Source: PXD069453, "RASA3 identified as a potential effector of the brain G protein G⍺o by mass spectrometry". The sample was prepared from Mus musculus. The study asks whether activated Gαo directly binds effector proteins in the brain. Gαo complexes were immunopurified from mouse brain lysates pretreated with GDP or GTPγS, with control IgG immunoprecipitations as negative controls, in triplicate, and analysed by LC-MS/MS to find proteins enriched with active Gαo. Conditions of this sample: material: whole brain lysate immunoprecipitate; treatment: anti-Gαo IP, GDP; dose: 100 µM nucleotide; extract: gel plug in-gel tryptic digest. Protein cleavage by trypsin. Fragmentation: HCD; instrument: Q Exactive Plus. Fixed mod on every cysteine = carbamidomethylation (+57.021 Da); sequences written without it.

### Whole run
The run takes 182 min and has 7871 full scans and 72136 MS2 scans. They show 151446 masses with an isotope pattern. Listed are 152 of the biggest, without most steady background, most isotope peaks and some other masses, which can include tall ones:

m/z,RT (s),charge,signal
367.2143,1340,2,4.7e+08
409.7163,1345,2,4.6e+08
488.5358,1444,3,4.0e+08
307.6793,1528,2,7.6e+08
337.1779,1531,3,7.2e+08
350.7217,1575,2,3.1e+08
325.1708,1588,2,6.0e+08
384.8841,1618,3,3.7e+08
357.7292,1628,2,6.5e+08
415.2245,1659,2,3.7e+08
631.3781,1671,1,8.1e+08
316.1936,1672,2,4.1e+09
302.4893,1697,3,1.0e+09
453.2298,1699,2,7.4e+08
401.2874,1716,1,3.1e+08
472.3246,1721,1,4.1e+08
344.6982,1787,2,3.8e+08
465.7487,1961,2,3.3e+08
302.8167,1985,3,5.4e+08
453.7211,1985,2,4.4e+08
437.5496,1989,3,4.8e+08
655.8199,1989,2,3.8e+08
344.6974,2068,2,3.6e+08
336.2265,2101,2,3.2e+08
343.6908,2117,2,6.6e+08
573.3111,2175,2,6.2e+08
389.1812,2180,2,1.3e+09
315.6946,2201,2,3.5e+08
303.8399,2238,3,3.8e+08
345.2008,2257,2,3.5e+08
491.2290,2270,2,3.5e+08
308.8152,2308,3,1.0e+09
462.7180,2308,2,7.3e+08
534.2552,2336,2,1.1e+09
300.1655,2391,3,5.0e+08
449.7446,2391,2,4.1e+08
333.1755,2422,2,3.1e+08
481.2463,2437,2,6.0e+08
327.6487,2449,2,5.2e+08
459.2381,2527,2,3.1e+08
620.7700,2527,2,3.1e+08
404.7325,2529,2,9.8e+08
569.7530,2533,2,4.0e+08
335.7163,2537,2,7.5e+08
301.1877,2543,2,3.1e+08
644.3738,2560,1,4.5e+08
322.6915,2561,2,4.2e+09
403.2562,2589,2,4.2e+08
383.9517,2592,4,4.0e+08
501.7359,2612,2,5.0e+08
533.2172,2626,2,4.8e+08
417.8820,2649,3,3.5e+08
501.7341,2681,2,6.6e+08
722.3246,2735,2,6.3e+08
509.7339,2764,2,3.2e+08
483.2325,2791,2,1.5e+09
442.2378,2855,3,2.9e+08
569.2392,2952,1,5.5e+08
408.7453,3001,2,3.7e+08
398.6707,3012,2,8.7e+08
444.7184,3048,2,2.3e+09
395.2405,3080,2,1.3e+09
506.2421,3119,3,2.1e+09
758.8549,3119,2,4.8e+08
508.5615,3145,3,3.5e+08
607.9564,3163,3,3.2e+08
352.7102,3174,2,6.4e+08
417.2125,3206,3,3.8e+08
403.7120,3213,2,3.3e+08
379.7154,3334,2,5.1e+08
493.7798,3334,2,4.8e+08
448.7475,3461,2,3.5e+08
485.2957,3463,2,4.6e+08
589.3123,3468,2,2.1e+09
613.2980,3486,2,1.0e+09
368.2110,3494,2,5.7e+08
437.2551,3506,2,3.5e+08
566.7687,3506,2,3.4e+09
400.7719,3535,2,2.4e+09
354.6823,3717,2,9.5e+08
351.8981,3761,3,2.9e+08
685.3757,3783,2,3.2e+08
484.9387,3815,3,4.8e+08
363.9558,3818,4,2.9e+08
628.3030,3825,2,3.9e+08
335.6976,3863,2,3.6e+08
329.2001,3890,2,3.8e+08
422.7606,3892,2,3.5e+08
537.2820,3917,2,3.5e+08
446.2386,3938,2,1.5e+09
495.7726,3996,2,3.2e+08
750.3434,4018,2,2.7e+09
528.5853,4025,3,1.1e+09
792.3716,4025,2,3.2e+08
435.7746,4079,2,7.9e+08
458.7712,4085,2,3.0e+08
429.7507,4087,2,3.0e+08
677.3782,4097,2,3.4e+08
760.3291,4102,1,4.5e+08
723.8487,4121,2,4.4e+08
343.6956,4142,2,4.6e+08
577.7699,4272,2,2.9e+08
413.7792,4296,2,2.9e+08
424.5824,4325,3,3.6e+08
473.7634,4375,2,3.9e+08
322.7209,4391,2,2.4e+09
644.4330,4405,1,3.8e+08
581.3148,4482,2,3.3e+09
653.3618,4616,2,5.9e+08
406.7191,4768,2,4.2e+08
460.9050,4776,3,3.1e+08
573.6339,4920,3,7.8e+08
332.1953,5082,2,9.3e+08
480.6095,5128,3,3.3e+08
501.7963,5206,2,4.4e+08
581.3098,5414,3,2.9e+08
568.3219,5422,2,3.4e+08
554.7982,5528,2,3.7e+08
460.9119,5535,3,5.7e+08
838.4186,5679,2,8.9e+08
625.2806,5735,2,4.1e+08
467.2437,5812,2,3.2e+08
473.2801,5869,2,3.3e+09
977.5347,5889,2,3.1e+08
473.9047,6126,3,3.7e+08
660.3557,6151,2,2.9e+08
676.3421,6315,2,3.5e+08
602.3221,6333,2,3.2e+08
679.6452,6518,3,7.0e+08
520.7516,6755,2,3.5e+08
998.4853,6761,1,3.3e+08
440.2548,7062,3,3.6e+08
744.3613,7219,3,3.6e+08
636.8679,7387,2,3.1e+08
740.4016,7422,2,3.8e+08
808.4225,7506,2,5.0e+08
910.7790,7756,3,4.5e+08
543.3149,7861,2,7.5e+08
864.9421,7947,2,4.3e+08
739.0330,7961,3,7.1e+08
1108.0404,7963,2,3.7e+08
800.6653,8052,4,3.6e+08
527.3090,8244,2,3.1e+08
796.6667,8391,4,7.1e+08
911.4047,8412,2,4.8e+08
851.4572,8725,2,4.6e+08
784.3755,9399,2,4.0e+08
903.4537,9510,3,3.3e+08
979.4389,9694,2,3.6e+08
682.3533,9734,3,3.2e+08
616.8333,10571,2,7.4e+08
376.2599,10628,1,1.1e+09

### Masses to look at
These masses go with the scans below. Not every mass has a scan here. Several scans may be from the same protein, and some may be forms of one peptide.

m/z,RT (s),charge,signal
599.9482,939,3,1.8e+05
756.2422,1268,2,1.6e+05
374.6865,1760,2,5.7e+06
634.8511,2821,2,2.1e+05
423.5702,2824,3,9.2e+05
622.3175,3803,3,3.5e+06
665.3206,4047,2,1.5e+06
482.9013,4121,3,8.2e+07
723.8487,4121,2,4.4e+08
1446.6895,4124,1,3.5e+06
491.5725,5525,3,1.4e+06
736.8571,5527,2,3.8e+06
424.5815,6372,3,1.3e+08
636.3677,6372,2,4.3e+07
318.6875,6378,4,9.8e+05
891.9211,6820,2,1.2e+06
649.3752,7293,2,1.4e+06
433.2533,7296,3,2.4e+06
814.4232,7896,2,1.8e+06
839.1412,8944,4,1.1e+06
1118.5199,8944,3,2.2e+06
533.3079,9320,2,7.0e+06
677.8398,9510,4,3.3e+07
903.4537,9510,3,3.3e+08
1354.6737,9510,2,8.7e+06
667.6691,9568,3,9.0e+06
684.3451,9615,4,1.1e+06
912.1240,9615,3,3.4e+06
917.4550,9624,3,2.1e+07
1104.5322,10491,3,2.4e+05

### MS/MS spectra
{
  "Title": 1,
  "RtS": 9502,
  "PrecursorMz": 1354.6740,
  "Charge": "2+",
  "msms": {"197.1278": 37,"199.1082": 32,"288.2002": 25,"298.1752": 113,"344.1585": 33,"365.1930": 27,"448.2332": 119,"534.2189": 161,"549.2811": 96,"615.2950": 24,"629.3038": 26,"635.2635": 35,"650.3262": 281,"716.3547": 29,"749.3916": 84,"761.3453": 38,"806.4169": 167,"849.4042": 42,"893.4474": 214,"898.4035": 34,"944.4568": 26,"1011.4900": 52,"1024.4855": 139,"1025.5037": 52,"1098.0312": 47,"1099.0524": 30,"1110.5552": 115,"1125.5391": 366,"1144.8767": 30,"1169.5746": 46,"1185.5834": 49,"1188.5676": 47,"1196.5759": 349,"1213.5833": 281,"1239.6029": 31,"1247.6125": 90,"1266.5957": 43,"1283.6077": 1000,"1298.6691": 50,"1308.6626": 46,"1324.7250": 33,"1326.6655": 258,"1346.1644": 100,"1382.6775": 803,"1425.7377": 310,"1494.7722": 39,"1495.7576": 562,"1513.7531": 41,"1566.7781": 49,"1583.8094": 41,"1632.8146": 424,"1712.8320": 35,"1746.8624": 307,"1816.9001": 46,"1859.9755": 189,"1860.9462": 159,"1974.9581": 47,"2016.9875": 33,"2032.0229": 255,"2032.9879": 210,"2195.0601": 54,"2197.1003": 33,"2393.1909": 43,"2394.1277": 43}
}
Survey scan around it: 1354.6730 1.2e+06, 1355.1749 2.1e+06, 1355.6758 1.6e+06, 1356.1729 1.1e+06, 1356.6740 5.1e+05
Explained peaks:
288.2002 y2 +LR
448.2332 y3 +C
549.2811 y4 +T
650.3262 y5 +T
749.3916 y6 +V
806.4169 y7 +G
893.4474 y8 +S
1024.4855 y9 +M
1125.5391 y10 +T
1196.5759 y11 +A
1283.6077 y12 +S
1382.6775 y13 +V
1495.7576 y14 +L
1632.8146 y15 +H
1746.8624 y16 +N
1974.9581 y18 +DL
2195.0601 y20 +YG
1098.0312 y20 2+
1247.6125 y23 2+ +TPT
849.4042 b8
1213.5833 b11 +LNH
1326.6655 b12 +L
1425.7377 b13 +V
1583.8094 b15 +SA
1266.5957 y12-NH3
1188.5676 y22-NH3 2+
197.1278 b2-H2O
298.1752 b3-H2O
716.3547 b7-H2O
1308.6626 b12-H2O
1494.7722 b14-H2O
1566.7781 b15-NH3
1185.5834 a11
1298.6691 a12
1346.1644 parent-NH3 2+
199.1082 int(TP)
365.1930 int(LNH)
534.2189 int(PTYGD)
Shortlist:
- LTTPTYGDLNHLVSATMSGVTTCLR, almost certain, 99%

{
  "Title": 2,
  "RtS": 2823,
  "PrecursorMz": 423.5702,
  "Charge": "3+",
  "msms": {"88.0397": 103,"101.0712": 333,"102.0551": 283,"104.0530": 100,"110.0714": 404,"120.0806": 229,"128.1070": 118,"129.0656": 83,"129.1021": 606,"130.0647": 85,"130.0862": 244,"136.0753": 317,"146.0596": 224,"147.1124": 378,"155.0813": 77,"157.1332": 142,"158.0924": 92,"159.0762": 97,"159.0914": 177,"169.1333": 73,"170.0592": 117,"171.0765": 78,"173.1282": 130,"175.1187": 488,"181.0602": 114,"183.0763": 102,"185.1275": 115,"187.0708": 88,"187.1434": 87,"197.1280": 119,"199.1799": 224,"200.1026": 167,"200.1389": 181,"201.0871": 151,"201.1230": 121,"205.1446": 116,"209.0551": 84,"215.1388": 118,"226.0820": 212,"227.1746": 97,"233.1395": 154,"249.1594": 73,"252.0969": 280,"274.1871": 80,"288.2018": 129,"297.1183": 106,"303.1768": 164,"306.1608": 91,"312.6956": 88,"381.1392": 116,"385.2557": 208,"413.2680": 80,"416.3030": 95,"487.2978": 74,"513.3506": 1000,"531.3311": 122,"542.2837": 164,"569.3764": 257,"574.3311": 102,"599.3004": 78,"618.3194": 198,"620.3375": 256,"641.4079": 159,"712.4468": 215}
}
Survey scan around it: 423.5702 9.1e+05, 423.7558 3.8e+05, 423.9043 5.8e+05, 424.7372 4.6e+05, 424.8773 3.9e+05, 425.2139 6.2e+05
Explained peaks:
147.1124 y1 +K
513.3506 y4 +PLR
641.4079 y5 +Q
712.4468 y6 +A
413.2680 y7 2+ +L
129.1021 y1-H2O
130.0862 y1-NH3
200.1389 y3-NH3 2+
312.6956 y5-NH3 2+
226.0820 b2-H2O
297.1183 b3-H2O
102.0551 a1
101.0712 Q immonium
Shortlist:
- ENAELAQPLRK, almost certain, 99%

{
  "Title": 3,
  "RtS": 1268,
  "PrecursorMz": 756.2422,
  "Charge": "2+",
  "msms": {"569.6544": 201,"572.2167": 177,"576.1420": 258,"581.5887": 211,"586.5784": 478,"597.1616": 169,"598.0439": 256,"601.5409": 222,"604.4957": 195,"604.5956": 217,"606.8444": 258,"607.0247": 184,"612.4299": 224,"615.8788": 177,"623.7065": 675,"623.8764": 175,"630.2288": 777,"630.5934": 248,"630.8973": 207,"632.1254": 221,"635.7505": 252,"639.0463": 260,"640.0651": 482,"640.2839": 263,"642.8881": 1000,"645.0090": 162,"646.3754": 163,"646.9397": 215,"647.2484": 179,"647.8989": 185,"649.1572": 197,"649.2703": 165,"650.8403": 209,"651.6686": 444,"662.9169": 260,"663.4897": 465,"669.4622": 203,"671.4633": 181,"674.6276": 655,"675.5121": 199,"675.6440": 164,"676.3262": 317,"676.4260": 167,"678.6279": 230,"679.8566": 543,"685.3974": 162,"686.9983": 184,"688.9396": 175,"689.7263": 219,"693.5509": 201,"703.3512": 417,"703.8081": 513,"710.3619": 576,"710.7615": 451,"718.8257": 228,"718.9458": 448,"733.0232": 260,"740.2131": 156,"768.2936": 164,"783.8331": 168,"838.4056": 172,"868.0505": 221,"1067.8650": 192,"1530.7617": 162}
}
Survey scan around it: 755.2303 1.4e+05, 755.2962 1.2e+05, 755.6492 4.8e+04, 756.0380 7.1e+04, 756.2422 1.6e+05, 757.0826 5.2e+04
Explained peaks: no ion series assigned
Shortlist: unassigned

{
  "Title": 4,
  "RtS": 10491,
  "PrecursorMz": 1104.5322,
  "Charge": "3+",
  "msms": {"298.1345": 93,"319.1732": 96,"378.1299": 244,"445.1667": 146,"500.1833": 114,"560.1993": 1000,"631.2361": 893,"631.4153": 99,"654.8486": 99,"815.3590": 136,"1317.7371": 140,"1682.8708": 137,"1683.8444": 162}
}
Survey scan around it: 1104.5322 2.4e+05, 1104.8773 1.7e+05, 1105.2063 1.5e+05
Explained peaks:
1317.7371 y11
1682.8708 y14 +DSY
445.1667 b4-NH3
560.1993 b5-NH3
631.2361 b6-NH3
815.3590 b8-NH3
319.1732 a3
378.1299 int(FDD)
Shortlist:
- QAFDDAIAELDTLN(-17.03)EDSYKDSTLIMQLLR, less likely, 25%
- Q(-17.03)AFDDAIAELDTLNEDSYKDSTLIMQLLR, less likely, 10%

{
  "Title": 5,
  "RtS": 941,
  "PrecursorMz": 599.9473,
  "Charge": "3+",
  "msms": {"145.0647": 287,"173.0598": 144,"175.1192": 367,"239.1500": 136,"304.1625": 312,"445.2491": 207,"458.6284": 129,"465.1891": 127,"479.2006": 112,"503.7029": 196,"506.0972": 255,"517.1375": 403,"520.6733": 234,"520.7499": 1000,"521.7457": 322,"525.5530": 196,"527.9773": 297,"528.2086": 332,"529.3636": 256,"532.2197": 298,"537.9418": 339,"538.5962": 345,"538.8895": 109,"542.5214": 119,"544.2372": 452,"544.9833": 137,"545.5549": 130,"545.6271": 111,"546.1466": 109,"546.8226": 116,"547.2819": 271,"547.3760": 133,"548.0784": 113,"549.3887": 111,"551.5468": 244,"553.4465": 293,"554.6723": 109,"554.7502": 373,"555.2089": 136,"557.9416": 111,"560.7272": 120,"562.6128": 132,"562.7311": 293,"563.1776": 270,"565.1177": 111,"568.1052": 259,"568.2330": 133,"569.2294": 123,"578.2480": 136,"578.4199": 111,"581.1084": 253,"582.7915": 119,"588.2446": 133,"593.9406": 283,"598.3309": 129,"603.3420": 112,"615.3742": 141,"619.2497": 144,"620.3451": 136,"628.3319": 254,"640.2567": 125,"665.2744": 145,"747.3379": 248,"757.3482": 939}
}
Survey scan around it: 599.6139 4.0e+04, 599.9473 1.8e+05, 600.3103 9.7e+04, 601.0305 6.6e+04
Explained peaks:
175.1192 y1 +R
304.1625 y2 +E
520.7499 y8 2+
757.3482 b6
747.3379 b12 2+
544.2372 y4-H2O
239.1500 b2-NH3
593.9406 parent-NH3 3+
Shortlist:
- VRQEEDGRHQEEER selected as M+1, less likely, 25%

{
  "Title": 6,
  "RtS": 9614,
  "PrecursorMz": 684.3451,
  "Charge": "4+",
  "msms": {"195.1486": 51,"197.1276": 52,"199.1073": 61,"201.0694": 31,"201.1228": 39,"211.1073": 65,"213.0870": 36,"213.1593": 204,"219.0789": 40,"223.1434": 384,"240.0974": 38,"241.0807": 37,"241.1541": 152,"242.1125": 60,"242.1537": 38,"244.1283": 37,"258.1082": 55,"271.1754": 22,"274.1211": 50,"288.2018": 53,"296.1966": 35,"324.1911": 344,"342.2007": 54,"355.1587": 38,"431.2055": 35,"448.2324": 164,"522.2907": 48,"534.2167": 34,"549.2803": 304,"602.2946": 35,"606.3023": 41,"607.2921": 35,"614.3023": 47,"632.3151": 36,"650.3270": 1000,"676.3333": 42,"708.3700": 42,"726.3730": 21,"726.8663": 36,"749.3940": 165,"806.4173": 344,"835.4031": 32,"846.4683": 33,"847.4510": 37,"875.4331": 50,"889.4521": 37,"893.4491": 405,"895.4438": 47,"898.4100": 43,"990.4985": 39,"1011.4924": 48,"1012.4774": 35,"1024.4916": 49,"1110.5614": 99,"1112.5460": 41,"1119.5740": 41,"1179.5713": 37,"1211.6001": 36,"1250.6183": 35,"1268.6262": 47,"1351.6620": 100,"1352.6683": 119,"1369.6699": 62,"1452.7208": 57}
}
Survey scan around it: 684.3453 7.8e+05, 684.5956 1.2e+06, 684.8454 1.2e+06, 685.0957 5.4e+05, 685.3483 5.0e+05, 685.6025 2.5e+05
Against scan 1, this peptide measures about 26.02 Da heavier. The peaks in common include that scan's y2, y3, y4, y5, y6, y7, y8 and y9. Moved by the same mass: that scan's b12 to 1352.6683.
Explained peaks:
288.2018 y2 +LR
448.2324 y3 +C
549.2803 y4 +T
650.3270 y5 +T
749.3940 y6 +V
806.4173 y7 +G
893.4491 y8 +S
1024.4916 y9 +M
241.1541 b2 +(+26.02)-LT
342.2007 b3 +T
1352.6683 b12
726.3730 b13 2+ +V
271.1754 y2-NH3
431.2055 y3-NH3
632.3151 y5-H2O
875.4331 y8-H2O
223.1434 b2-H2O
324.1911 b3-H2O
522.2907 b5-H2O
213.1593 a2
199.1073 int(TP)
201.0694 int(MS-H2O)
201.1228 int(VT)
219.0789 int(MS)
244.1283 int(SGV)
274.1211 int(CL)
534.2167 int(PTYGD)
Shortlist:
- (+26.02)-LTTPTYGDLNHLVSATMSGVTTCLR, highly likely, 90%

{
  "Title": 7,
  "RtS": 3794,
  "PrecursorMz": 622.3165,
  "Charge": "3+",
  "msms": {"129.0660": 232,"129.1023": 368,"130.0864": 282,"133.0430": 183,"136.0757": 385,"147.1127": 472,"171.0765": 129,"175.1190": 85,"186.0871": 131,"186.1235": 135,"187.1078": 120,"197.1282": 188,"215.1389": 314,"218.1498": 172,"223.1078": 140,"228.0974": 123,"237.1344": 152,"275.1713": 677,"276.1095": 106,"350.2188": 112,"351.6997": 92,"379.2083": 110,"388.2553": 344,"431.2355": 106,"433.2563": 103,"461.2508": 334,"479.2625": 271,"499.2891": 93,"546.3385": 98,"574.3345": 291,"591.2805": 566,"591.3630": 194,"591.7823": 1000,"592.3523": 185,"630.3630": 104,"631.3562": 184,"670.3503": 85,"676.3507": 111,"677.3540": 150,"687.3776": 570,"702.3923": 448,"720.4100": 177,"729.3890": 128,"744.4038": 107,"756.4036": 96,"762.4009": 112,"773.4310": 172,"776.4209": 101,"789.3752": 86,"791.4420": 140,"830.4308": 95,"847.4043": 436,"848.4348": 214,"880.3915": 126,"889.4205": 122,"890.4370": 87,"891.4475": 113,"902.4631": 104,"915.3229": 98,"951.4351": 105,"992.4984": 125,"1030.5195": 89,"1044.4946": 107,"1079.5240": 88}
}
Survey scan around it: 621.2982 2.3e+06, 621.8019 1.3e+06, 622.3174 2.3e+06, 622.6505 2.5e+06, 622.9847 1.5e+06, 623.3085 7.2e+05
Explained peaks: no ion series assigned
Shortlist: no reliable match

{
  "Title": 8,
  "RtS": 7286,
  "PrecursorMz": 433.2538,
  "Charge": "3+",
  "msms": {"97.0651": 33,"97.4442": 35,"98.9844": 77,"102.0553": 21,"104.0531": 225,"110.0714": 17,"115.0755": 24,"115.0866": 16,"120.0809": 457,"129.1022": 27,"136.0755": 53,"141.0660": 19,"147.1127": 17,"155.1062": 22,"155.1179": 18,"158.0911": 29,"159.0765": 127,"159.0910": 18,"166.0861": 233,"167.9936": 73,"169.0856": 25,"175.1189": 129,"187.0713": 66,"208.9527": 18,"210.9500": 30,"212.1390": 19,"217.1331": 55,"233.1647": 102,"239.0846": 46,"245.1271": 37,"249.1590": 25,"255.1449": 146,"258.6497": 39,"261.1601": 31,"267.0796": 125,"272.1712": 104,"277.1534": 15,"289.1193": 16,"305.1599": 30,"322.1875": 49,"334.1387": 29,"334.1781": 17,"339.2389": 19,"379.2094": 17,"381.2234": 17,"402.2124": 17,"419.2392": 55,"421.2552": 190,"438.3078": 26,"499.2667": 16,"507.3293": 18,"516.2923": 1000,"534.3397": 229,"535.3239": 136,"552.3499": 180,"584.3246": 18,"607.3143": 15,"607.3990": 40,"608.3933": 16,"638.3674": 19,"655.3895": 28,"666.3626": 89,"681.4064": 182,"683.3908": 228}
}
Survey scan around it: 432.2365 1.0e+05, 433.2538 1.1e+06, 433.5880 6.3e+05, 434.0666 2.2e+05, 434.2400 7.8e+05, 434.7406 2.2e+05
Explained peaks:
175.1189 y1 +R
272.1712 y2 +P
419.2392 y3 +F
516.2923 y4 +P
258.6497 y4 2+
155.1179 b1 +(+26.02)-K
339.2389 b3 +LA
438.3078 b4 +V
552.3499 b5 +N
683.3908 b6 +M
158.0911 y1-NH3
255.1449 y2-NH3
402.2124 y3-NH3
499.2667 y4-NH3
534.3397 b5-H2O
535.3239 b5-NH3
666.3626 b6-NH3
217.1331 int(PF-CO)
245.1271 int(PF)
104.0531 M immonium
120.0809 F immonium
Shortlist:
- (+26.02)-KLAVNMVPFPR, highly likely, 85%

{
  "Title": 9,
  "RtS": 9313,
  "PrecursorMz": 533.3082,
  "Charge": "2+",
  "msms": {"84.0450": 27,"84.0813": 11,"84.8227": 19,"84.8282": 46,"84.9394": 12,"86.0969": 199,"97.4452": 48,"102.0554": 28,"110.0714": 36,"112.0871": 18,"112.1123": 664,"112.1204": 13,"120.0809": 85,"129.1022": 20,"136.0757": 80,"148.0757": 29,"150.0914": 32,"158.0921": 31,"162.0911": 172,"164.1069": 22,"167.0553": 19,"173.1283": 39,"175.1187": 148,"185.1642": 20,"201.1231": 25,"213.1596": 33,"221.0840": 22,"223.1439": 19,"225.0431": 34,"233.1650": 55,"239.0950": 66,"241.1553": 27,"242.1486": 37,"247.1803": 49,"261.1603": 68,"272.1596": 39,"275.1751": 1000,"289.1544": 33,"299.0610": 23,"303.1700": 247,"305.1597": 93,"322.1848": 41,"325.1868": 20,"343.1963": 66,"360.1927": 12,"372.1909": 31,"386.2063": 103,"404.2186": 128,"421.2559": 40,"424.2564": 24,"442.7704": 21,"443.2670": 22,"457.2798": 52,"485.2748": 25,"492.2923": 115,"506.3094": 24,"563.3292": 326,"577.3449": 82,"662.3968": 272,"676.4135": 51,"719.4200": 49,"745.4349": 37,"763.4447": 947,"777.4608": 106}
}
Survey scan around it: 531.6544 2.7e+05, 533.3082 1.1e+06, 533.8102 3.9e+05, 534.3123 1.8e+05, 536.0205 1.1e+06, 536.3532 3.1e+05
Explained peaks:
175.1187 y1 +R
322.1848 y2 +F
421.2559 y3 +V
492.2923 y4 +A
563.3292 y5 +A
662.3968 y6 +V
763.4447 y7 +T
303.1700 b2 +(+26.02)-YL
404.2186 b3 +T
158.0921 y1-NH3
305.1597 y2-NH3
745.4349 y7-H2O
386.2063 b3-H2O
485.2748 b4-H2O
162.0911 a1
275.1751 a2
173.1283 int(TV-CO)
201.1231 int(TV)
242.1486 int(VAA)
272.1596 int(TVA)
343.1963 int(TVAA)
86.0969 L/I immonium
112.0871 R-NH3 immonium
120.0809 F immonium
136.0757 Y immonium
Shortlist:
- (+26.02)-YLTVAAVFR, highly likely, 85%

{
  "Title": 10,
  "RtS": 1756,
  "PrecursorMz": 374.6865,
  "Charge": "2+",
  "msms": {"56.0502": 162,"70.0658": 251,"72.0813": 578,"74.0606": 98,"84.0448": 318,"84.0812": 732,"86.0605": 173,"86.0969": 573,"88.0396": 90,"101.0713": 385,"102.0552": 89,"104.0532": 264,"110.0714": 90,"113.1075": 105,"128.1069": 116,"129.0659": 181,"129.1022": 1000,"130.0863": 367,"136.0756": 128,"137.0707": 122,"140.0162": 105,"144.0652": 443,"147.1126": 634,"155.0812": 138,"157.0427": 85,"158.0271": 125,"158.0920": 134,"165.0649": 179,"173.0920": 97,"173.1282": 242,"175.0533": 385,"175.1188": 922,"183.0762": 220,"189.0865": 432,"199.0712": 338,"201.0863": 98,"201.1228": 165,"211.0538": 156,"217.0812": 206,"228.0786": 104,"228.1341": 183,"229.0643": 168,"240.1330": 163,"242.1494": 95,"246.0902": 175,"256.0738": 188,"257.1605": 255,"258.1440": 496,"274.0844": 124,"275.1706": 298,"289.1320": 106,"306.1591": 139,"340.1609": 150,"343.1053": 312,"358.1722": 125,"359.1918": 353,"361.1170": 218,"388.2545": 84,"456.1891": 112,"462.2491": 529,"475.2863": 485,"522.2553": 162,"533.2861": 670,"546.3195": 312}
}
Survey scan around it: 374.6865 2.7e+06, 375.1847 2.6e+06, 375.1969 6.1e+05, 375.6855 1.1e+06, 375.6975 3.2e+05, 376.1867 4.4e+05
Explained peaks:
147.1126 y1 +K
275.1706 y3 +GA
388.2545 y4 +I
144.0652 b1 +(+42.01)-T
201.0863 b2 +G
361.1170 b3 +C
129.1022 y1-H2O
130.0863 y1-NH3
201.1228 y2-NH3
257.1605 y3-H2O
258.1440 y3-NH3
183.0762 b2-H2O
343.1053 b3-H2O
456.1891 b4-H2O
173.0920 a2
242.1494 int(IGA)
74.0606 T immonium
84.0812 K-NH3 immonium
86.0969 L/I immonium
Shortlist:
- (+42.01)-TGCIGAK, highly likely, 90%

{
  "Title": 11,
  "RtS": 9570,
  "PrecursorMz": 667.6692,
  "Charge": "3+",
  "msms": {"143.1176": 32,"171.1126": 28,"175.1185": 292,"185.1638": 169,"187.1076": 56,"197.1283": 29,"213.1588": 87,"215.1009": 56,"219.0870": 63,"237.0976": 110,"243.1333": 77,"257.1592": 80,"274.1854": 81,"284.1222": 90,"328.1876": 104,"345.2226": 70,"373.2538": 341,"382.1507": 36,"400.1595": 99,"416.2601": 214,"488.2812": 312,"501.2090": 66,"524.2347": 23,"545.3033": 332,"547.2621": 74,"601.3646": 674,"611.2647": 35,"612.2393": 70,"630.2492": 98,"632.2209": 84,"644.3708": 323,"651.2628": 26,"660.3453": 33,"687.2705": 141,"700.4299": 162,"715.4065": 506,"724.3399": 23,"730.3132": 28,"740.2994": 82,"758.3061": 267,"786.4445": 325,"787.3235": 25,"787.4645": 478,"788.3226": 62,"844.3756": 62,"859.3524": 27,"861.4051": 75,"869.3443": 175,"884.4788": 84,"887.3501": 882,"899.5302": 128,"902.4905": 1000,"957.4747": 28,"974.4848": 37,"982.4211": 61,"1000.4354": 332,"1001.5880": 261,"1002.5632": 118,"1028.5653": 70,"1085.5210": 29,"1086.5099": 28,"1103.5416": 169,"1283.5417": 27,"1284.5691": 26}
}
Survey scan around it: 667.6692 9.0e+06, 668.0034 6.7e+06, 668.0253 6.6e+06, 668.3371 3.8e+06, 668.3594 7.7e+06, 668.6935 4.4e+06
Explained peaks:
175.1185 y1 +R
274.1854 y2 +V
373.2538 y3 +V
488.2812 y4 +D
601.3646 y5 +L
700.4299 y6 +V
787.4645 y7 +S
902.4905 y8 +D
237.0976 b2 +(+42.01)-GH
400.1595 b3 +Y
501.2090 b4 +T
630.2492 b5 +E
687.2705 b6 +G
758.3061 b7 +A
887.3501 b8 +E
1000.4354 b9 +L
257.1592 y2-NH3
884.4788 y8-H2O
219.0870 b2-H2O
382.1507 b3-H2O
612.2393 b5-H2O
740.2994 b7-H2O
869.3443 b8-H2O
982.4211 b9-H2O
1283.5417 b12-H2O
730.3132 a7
859.3524 a8
185.1638 int(LV-CO)
187.1076 int(SV)
213.1588 int(LV)
215.1009 int(VD)
243.1333 int(EL)
328.1876 int(LVD)
Shortlist:
- (+42.01)-GHYTEGAELVDSVLDVVR, highly likely, 90%

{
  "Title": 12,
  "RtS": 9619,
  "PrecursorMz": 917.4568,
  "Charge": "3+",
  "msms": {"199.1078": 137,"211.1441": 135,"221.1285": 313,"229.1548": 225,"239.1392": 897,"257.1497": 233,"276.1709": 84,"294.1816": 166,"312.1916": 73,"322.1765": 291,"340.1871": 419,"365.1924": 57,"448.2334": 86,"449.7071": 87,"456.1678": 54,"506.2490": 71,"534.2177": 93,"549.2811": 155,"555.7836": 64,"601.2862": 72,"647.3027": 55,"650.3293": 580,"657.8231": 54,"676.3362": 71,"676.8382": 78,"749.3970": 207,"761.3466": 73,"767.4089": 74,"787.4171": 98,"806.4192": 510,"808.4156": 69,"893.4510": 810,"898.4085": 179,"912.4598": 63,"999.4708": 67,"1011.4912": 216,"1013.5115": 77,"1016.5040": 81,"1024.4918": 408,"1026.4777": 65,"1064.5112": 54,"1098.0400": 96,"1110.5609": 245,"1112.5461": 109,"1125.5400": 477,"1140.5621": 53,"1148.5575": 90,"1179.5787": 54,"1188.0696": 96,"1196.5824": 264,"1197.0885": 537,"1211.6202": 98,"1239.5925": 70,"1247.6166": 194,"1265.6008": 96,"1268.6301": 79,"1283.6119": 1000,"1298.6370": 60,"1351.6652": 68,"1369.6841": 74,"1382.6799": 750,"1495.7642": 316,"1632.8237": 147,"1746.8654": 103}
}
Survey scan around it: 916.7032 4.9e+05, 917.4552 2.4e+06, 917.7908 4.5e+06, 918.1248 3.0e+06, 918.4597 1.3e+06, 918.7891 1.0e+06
Against scan 1, this peptide measures about 42.02 Da heavier. Recurring here: scan 1's y11, y12, y13, y14, y15, y16, y20 2+ and y23 2+.
Explained peaks:
448.2334 y3 +CLR
549.2811 y4 +T
650.3293 y5 +T
749.3970 y6 +V
806.4192 y7 +G
893.4510 y8 +S
1024.4918 y9 +M
1125.5400 y10 +T
1196.5824 y11 +A
1283.6119 y12 +S
1382.6799 y13 +V
1495.7642 y14 +L
1632.8237 y15 +H
1746.8654 y16 +N
1016.5040 y19 2+ +GDL
1098.0400 y20 2+ +Y
1148.5575 y21 2+ +T
1197.0885 y22 2+ +P
1247.6166 y23 2+ +T
257.1497 b2 +(+42.01)-LT
1265.6008 y12-H2O
1188.0696 y22-H2O 2+
239.1392 b2-H2O
340.1871 b3-H2O
1351.6652 b12-NH3
676.3362 b12-NH3 2+
229.1548 a2
199.1078 int(TP)
365.1924 int(LNH)
534.2177 int(PTYGD)
647.3027 int(PTYGDL)
676.8382 b12-NH3 2+ M+1
Shortlist:
- (+42.01)-LTTPTYGDLNHLVSATMSGVTTCLR, highly likely, 85%

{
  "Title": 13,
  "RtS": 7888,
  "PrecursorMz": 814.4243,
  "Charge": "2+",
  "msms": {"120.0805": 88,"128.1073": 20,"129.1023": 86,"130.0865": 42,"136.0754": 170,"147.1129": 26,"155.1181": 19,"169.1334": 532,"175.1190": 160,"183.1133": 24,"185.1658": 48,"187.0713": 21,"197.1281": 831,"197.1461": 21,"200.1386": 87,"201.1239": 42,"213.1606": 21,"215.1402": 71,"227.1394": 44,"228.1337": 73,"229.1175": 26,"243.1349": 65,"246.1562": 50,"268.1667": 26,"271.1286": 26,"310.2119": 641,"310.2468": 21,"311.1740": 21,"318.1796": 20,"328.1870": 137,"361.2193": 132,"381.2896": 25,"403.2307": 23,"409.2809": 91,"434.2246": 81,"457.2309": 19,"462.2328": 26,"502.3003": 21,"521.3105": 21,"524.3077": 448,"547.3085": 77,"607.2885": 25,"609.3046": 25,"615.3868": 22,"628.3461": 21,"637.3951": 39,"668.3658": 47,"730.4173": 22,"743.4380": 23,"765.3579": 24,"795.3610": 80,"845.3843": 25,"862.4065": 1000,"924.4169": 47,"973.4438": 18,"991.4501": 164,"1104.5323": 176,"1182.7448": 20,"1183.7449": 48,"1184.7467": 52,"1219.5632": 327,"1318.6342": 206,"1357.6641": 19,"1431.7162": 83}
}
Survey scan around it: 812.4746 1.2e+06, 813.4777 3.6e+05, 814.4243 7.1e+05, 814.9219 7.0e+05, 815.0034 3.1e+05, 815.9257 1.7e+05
Explained peaks:
175.1190 y1 +R
361.2193 y3 +SV
607.2885 y5 +MD
765.3579 y7 +GT
862.4065 y8 +P
991.4501 y9 +E
1104.5323 y10 +L
1219.5632 y11 +D
1318.6342 y12 +V
1431.7162 y13 +L
197.1281 b2 +(+26.02)-AV
310.2119 b3 +L
409.2809 b4 +V
524.3077 b5 +D
637.3951 b6 +L
845.3843 y8-NH3
973.4438 y9-H2O
169.1334 a2
185.1658 int(VL-CO)
201.1239 int(DL-CO)
213.1606 int(VL)
215.1402 int(LE-CO)
229.1175 int(DL)
243.1349 int(LE)
328.1870 int(LVD)
457.2309 int(VDLE)
Shortlist:
- (+26.02)-AVLVDLEPGTMDSVR, highly likely, 90%

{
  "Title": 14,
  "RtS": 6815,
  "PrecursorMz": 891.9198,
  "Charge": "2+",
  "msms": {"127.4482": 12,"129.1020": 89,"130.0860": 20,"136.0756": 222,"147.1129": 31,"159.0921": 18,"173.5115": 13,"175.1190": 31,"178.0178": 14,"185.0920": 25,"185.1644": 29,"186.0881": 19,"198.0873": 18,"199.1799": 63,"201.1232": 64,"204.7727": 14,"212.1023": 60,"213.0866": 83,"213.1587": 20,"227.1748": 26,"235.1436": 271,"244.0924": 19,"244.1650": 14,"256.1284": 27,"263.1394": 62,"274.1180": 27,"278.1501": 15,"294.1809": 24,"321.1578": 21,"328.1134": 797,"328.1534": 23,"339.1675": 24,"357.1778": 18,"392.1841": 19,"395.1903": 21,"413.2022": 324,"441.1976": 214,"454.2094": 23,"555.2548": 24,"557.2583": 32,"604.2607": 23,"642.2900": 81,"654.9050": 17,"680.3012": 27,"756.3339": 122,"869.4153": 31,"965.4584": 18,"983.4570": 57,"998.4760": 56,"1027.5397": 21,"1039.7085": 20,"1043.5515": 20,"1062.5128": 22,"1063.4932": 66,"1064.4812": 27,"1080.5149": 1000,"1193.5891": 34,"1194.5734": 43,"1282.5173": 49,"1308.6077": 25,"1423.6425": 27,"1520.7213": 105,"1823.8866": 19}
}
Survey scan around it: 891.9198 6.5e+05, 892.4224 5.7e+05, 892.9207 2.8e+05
Explained peaks:
147.1129 y1 +K
294.1809 y2 +F
454.2094 y3 +C
555.2548 y4 +T
642.2900 y5 +S
756.3339 y6 +N
869.4153 y7 +I
983.4570 y8 +N
1080.5149 y9 +P
1193.5891 y10 +I
1308.6077 y11 +D
1423.6425 y12 +D
1520.7213 y13 +P
263.1394 b2 +YV
129.1020 y1-H2O
130.0860 y1-NH3
965.4584 y8-H2O
1062.5128 y9-H2O
1063.4932 y9-NH3
235.1436 a2
185.0920 int(PD-CO)
212.1023 int(PN)
213.0866 int(PD)
328.1134 int(PDD)
441.1976 int(PDDI)
136.0756 Y immonium
Shortlist:
- YVPDDIPNINSTCFK, almost certain, 99%

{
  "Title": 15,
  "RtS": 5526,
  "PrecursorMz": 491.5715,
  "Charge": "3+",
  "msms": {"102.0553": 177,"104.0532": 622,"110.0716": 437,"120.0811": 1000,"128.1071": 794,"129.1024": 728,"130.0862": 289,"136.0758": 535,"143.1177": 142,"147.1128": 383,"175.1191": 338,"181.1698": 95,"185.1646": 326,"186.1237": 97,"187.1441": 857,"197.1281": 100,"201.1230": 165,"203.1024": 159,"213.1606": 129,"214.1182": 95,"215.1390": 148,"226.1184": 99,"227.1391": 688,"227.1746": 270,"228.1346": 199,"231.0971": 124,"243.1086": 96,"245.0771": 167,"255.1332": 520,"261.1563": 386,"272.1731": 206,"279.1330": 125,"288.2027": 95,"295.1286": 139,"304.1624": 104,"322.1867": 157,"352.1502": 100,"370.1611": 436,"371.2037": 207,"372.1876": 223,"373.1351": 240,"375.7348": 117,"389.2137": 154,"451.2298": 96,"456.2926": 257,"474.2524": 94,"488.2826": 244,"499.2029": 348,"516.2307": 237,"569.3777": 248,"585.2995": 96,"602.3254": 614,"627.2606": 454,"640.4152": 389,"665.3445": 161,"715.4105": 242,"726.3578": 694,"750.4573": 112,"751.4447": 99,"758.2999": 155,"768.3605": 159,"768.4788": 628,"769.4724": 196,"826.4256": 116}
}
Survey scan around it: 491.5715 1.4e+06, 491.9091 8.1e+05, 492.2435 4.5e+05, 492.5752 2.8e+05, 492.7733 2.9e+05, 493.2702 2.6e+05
Explained peaks:
147.1128 y1 +K
261.1563 y2 +N
389.2137 y3 +Q
488.2826 y4 +V
602.3254 y5 +N
715.4105 y6 +L
255.1332 b2 +(+26.02)-EV
370.1611 b3 +D
499.2029 b4 +E
627.2606 b5 +Q
758.2999 b6 +M
129.1024 y1-H2O
130.0862 y1-NH3
371.2037 y3-H2O
372.1876 y3-NH3
585.2995 y5-NH3
352.1502 b3-H2O
227.1391 a2
373.1351 int(DEQ)
102.0553 E immonium
104.0532 M immonium
Shortlist:
- (+26.02)-EVDEQMLNVQNK, highly likely, 90%

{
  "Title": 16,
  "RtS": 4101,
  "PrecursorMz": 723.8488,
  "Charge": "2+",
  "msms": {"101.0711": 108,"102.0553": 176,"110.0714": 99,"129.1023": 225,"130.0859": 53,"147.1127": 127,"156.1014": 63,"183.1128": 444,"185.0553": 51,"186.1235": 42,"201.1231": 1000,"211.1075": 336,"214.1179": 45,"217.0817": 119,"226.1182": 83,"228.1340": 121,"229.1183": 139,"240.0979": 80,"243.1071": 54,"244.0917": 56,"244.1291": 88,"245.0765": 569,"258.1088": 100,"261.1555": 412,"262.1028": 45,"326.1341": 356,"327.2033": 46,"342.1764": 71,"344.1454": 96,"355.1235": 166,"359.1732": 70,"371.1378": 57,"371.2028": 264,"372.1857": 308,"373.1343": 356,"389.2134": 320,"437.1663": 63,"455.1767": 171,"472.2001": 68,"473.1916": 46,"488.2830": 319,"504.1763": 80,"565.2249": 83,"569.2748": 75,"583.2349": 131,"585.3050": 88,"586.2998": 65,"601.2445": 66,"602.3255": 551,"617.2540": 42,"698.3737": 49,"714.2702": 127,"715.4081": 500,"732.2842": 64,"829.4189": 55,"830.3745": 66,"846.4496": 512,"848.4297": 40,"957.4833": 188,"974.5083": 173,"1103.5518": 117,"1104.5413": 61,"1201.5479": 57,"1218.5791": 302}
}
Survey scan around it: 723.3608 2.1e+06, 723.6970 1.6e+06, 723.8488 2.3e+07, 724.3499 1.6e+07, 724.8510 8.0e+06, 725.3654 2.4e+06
Relative to scan 15, this peptide measures about 26.01 Da lighter. Shared peaks include scan 15's y1, y2, y3, y4, y5 and y6. Shifted by that mass: scan 15's b2 to 229.1183, b3 to 344.1454, b4 to 473.1916, b5 to 601.2445, b6 to 732.2842.
Explained peaks:
147.1127 y1 +K
261.1555 y2 +N
389.2134 y3 +Q
488.2830 y4 +V
602.3255 y5 +N
715.4081 y6 +L
846.4496 y7 +M
974.5083 y8 +Q
1103.5518 y9 +E
1218.5791 y10 +D
229.1183 b2 +EV
344.1454 b3 +D
473.1916 b4 +E
601.2445 b5 +Q
732.2842 b6 +M
129.1023 y1-H2O
130.0859 y1-NH3
244.1291 y2-NH3
371.2028 y3-H2O
372.1857 y3-NH3
585.3050 y5-NH3
829.4189 y7-NH3
957.4833 y8-NH3
1201.5479 y10-NH3
211.1075 b2-H2O
326.1341 b3-H2O
455.1767 b4-H2O
583.2349 b5-H2O
714.2702 b6-H2O
102.0553 a1
201.1231 a2
186.1235 int(NV-CO)
214.1179 int(NV)
217.0817 int(DE-CO)
228.1340 int(LN)
240.0979 int(EQ-H2O)
243.1071 int(QN)
245.0765 int(DE)
258.1088 int(EQ)
327.2033 int(LNV)
342.1764 int(NVQ)
355.1235 int(DEQ-H2O)
359.1732 int(MLN)
373.1343 int(DEQ)
472.2001 int(VDEQ)
504.1763 int(DEQM)
101.0711 Q immonium
Shortlist:
- EVDEQMLNVQNK, almost certain, 99%

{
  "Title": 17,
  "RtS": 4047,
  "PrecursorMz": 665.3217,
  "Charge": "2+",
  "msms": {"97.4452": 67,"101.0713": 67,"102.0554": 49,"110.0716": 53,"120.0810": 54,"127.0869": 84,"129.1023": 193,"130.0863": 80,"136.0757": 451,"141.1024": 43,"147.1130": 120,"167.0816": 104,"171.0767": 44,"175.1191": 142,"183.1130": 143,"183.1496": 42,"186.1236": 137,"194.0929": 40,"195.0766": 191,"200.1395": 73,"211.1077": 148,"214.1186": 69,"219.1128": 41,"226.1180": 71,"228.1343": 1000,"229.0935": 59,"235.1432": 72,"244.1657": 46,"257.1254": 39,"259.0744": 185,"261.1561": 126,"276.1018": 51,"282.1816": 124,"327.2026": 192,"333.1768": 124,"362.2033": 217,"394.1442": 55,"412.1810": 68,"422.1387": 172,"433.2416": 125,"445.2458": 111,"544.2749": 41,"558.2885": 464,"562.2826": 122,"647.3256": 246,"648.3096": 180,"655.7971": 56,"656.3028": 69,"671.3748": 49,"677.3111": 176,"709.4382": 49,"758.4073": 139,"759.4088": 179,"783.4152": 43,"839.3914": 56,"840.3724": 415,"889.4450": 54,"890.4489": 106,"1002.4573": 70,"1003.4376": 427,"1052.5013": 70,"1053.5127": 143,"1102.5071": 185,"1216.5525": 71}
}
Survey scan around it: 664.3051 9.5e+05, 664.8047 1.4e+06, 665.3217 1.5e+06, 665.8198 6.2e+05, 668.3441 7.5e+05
Explained peaks:
147.1130 y1 +K
261.1561 y3 +GG
362.2033 y4 +T
433.2416 y5 +A
562.2826 y6 +E
677.3111 y7 +N(+0.98)
840.3724 y8 +Y
1003.4376 y9 +Y
1102.5071 y10 +V
1216.5525 y11 +N
228.1343 b2 +IN
327.2026 b3 +V
129.1023 y1-H2O
130.0863 y1-NH3
186.1236 y2-H2O
544.2749 y6-H2O
412.1810 y8-NH3 2+
211.1077 b2-NH3
200.1395 a2
214.1186 int(NV)
102.0554 E immonium
136.0757 Y immonium
Shortlist:
- INVYYN(+0.98)EATGGK, almost certain, 99%

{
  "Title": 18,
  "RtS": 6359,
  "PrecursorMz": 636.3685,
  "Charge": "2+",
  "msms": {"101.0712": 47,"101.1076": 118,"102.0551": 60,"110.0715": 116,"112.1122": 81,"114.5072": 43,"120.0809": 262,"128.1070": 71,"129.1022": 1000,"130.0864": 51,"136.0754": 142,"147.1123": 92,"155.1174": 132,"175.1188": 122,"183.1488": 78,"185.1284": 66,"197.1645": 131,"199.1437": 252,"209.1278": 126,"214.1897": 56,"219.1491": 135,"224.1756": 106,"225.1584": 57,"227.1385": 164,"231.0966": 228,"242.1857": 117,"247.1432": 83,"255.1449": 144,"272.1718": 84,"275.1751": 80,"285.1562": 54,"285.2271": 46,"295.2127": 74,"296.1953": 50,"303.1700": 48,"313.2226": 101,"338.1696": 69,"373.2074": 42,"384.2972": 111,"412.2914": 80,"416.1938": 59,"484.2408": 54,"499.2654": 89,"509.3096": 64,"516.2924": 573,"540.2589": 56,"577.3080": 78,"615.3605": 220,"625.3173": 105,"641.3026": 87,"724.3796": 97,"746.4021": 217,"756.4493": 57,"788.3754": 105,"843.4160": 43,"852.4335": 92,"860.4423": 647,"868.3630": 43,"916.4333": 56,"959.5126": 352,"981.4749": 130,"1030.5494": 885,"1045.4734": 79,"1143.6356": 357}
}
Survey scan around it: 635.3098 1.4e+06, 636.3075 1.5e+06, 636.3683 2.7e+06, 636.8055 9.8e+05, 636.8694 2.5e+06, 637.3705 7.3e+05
Compared with scan 8, the neutral mass is about 26.02 Da lighter. Recurring here: scan 8's y1, y2 and y4. Moved by the same mass: scan 8's b3 to 313.2226, b4 to 412.2914.
Explained peaks:
175.1188 y1 +R
272.1718 y2 +P
516.2924 y4 +PF
615.3605 y5 +V
746.4021 y6 +M
860.4423 y7 +N
959.5126 y8 +V
1030.5494 y9 +A
1143.6356 y10 +L
242.1857 b2 +KL
313.2226 b3 +A
412.2914 b4 +V
756.4493 b7 +NMV
255.1449 y2-NH3
499.2654 y4-NH3
843.4160 y7-NH3
224.1756 b2-H2O
225.1584 b2-NH3
295.2127 b3-H2O
296.1953 b3-NH3
509.3096 b5-NH3
101.1076 a1
214.1897 a2
285.2271 a3
384.2972 a4
185.1284 int(LA)
285.1562 int(AVN)
416.1938 int(AVNM)
120.0809 F immonium
Shortlist:
- KLAVNMVPFPR, almost certain, 99%

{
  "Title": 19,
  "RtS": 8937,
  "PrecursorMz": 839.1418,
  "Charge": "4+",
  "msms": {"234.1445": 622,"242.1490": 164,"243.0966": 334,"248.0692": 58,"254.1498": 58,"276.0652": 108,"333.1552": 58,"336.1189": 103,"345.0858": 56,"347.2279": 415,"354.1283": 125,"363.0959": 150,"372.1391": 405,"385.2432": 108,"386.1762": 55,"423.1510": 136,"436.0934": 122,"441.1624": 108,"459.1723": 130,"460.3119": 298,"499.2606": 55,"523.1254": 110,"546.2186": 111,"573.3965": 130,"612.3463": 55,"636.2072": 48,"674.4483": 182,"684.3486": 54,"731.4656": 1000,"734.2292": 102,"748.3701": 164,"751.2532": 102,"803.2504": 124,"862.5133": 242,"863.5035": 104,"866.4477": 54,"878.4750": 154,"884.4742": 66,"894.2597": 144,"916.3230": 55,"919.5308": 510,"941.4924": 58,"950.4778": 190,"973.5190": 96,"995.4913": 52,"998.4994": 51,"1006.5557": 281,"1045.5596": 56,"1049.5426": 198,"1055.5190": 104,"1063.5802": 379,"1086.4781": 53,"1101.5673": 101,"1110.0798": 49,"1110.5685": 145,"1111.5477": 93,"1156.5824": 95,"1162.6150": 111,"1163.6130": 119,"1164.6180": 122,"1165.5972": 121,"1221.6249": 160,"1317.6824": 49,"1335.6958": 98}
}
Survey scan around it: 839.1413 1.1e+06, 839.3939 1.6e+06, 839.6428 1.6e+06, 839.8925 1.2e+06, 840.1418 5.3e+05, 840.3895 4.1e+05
Explained peaks:
234.1445 y2 +SK
347.2279 y3 +I
460.3119 y4 +L
573.3965 y5 +L
674.4483 y6 +T
731.4656 y7 +G
862.5133 y8 +M
919.5308 y9 +G
1006.5557 y10 +S
1063.5802 y11 +G
1164.6180 y12 +T
1335.6958 y15 +GGG
1110.0798 y23 2+
243.0966 b2 +(+42.01)-EA
372.1391 b3 +E
459.1723 b4 +S
734.2292 b6 +CD
894.2597 b7 +C
1045.5596 y11-H2O
1317.6824 y15-H2O
1101.5673 y23-NH3 2+
1165.5972 y24-NH3 2+
354.1283 b3-H2O
441.1624 b4-H2O
242.1490 int(LQ)
248.0692 int(SC)
276.0652 int(CD)
333.1552 int(QGF)
345.0858 int(SCD-H2O)
363.0959 int(SCD)
385.2432 int(GTLL)
436.0934 int(CDC)
523.1254 int(SCDC)
Shortlist:
- (+42.01)-EAESCDCLQGFQLTHSLGGGTGSGMGTLLISK, highly likely, 90%

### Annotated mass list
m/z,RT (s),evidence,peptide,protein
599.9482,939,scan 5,VRQEEDGRHQEEER selected as M+1 (only a guess),"Afdn, if the peptide is right"
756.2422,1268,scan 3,unknown,-
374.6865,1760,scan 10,(+42.01)-TGCIGAK,Rpl11
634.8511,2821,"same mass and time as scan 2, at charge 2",ENAELAQPLRK,Afdn
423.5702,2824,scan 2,ENAELAQPLRK,Afdn
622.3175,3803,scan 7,unknown,-
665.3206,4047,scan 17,INVYYN(+0.98)EATGGK,Tubb4b
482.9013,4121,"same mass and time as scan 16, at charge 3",EVDEQMLNVQNK,Tubb4b (or a close relative)
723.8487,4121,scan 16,EVDEQMLNVQNK,Tubb4b (or a close relative)
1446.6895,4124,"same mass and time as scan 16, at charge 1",EVDEQMLNVQNK,Tubb4b (or a close relative)
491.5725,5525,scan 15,(+26.02)-EVDEQMLNVQNK,Tubb4b (or a close relative)
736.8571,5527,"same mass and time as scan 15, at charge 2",(+26.02)-EVDEQMLNVQNK,Tubb4b (or a close relative)
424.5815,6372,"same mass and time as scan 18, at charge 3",KLAVNMVPFPR,Tubb4b (or a close relative)
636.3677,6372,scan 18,KLAVNMVPFPR,Tubb4b (or a close relative)
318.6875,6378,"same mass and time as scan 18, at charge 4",KLAVNMVPFPR,Tubb4b (or a close relative)
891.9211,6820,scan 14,YVPDDIPNINSTCFK,Afdn
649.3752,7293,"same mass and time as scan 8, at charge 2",(+26.02)-KLAVNMVPFPR,Tubb4b (or a close relative)
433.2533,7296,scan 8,(+26.02)-KLAVNMVPFPR,Tubb4b (or a close relative)
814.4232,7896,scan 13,(+26.02)-AVLVDLEPGTMDSVR,Tubb4b (or a close relative)
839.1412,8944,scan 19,(+42.01)-EAESCDCLQGFQLTHSLGGGTGSGMGTLLISK,Tubb4b (or a close relative)
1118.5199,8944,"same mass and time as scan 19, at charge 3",(+42.01)-EAESCDCLQGFQLTHSLGGGTGSGMGTLLISK,Tubb4b (or a close relative)
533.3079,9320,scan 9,(+26.02)-YLTVAAVFR,Tubb4b (or a close relative)
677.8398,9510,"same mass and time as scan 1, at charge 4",LTTPTYGDLNHLVSATMSGVTTCLR,Tubb4b (or a close relative)
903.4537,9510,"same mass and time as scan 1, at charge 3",LTTPTYGDLNHLVSATMSGVTTCLR,Tubb4b (or a close relative)
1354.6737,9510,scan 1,LTTPTYGDLNHLVSATMSGVTTCLR,Tubb4b (or a close relative)
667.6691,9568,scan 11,(+42.01)-GHYTEGAELVDSVLDVVR,Tubb4b (or a close relative)
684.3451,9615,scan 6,(+26.02)-LTTPTYGDLNHLVSATMSGVTTCLR,Tubb4b (or a close relative)
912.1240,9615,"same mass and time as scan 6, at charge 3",(+26.02)-LTTPTYGDLNHLVSATMSGVTTCLR,Tubb4b (or a close relative)
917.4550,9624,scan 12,(+42.01)-LTTPTYGDLNHLVSATMSGVTTCLR,Tubb4b (or a close relative)
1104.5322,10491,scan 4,QAFDDAIAELDTLN(-17.03)EDSYKDSTLIMQLLR (only a guess),"Ywhah, if the peptide is right"

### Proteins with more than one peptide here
- Scans 1, 6, 8, 9, 11, 12, 13, 15, 16, 17, 18 and 19: 8 peptides of Tubulin beta-4B chain (Tubb4b, P68372). These scans cover residues 47-58, 63-77, 104-121, 123-154, 217-241, 252-262, 310-318 and 325-336 of its 445 residues. 7 of the peptides could also come from a close relative.
- Scans 2 and 14: 2 peptides of Afadin (Afdn, Q9QZQ1). These scans cover residues 858-872 and 993-1003 of its 1820 residues. Scan 5 may belong here too.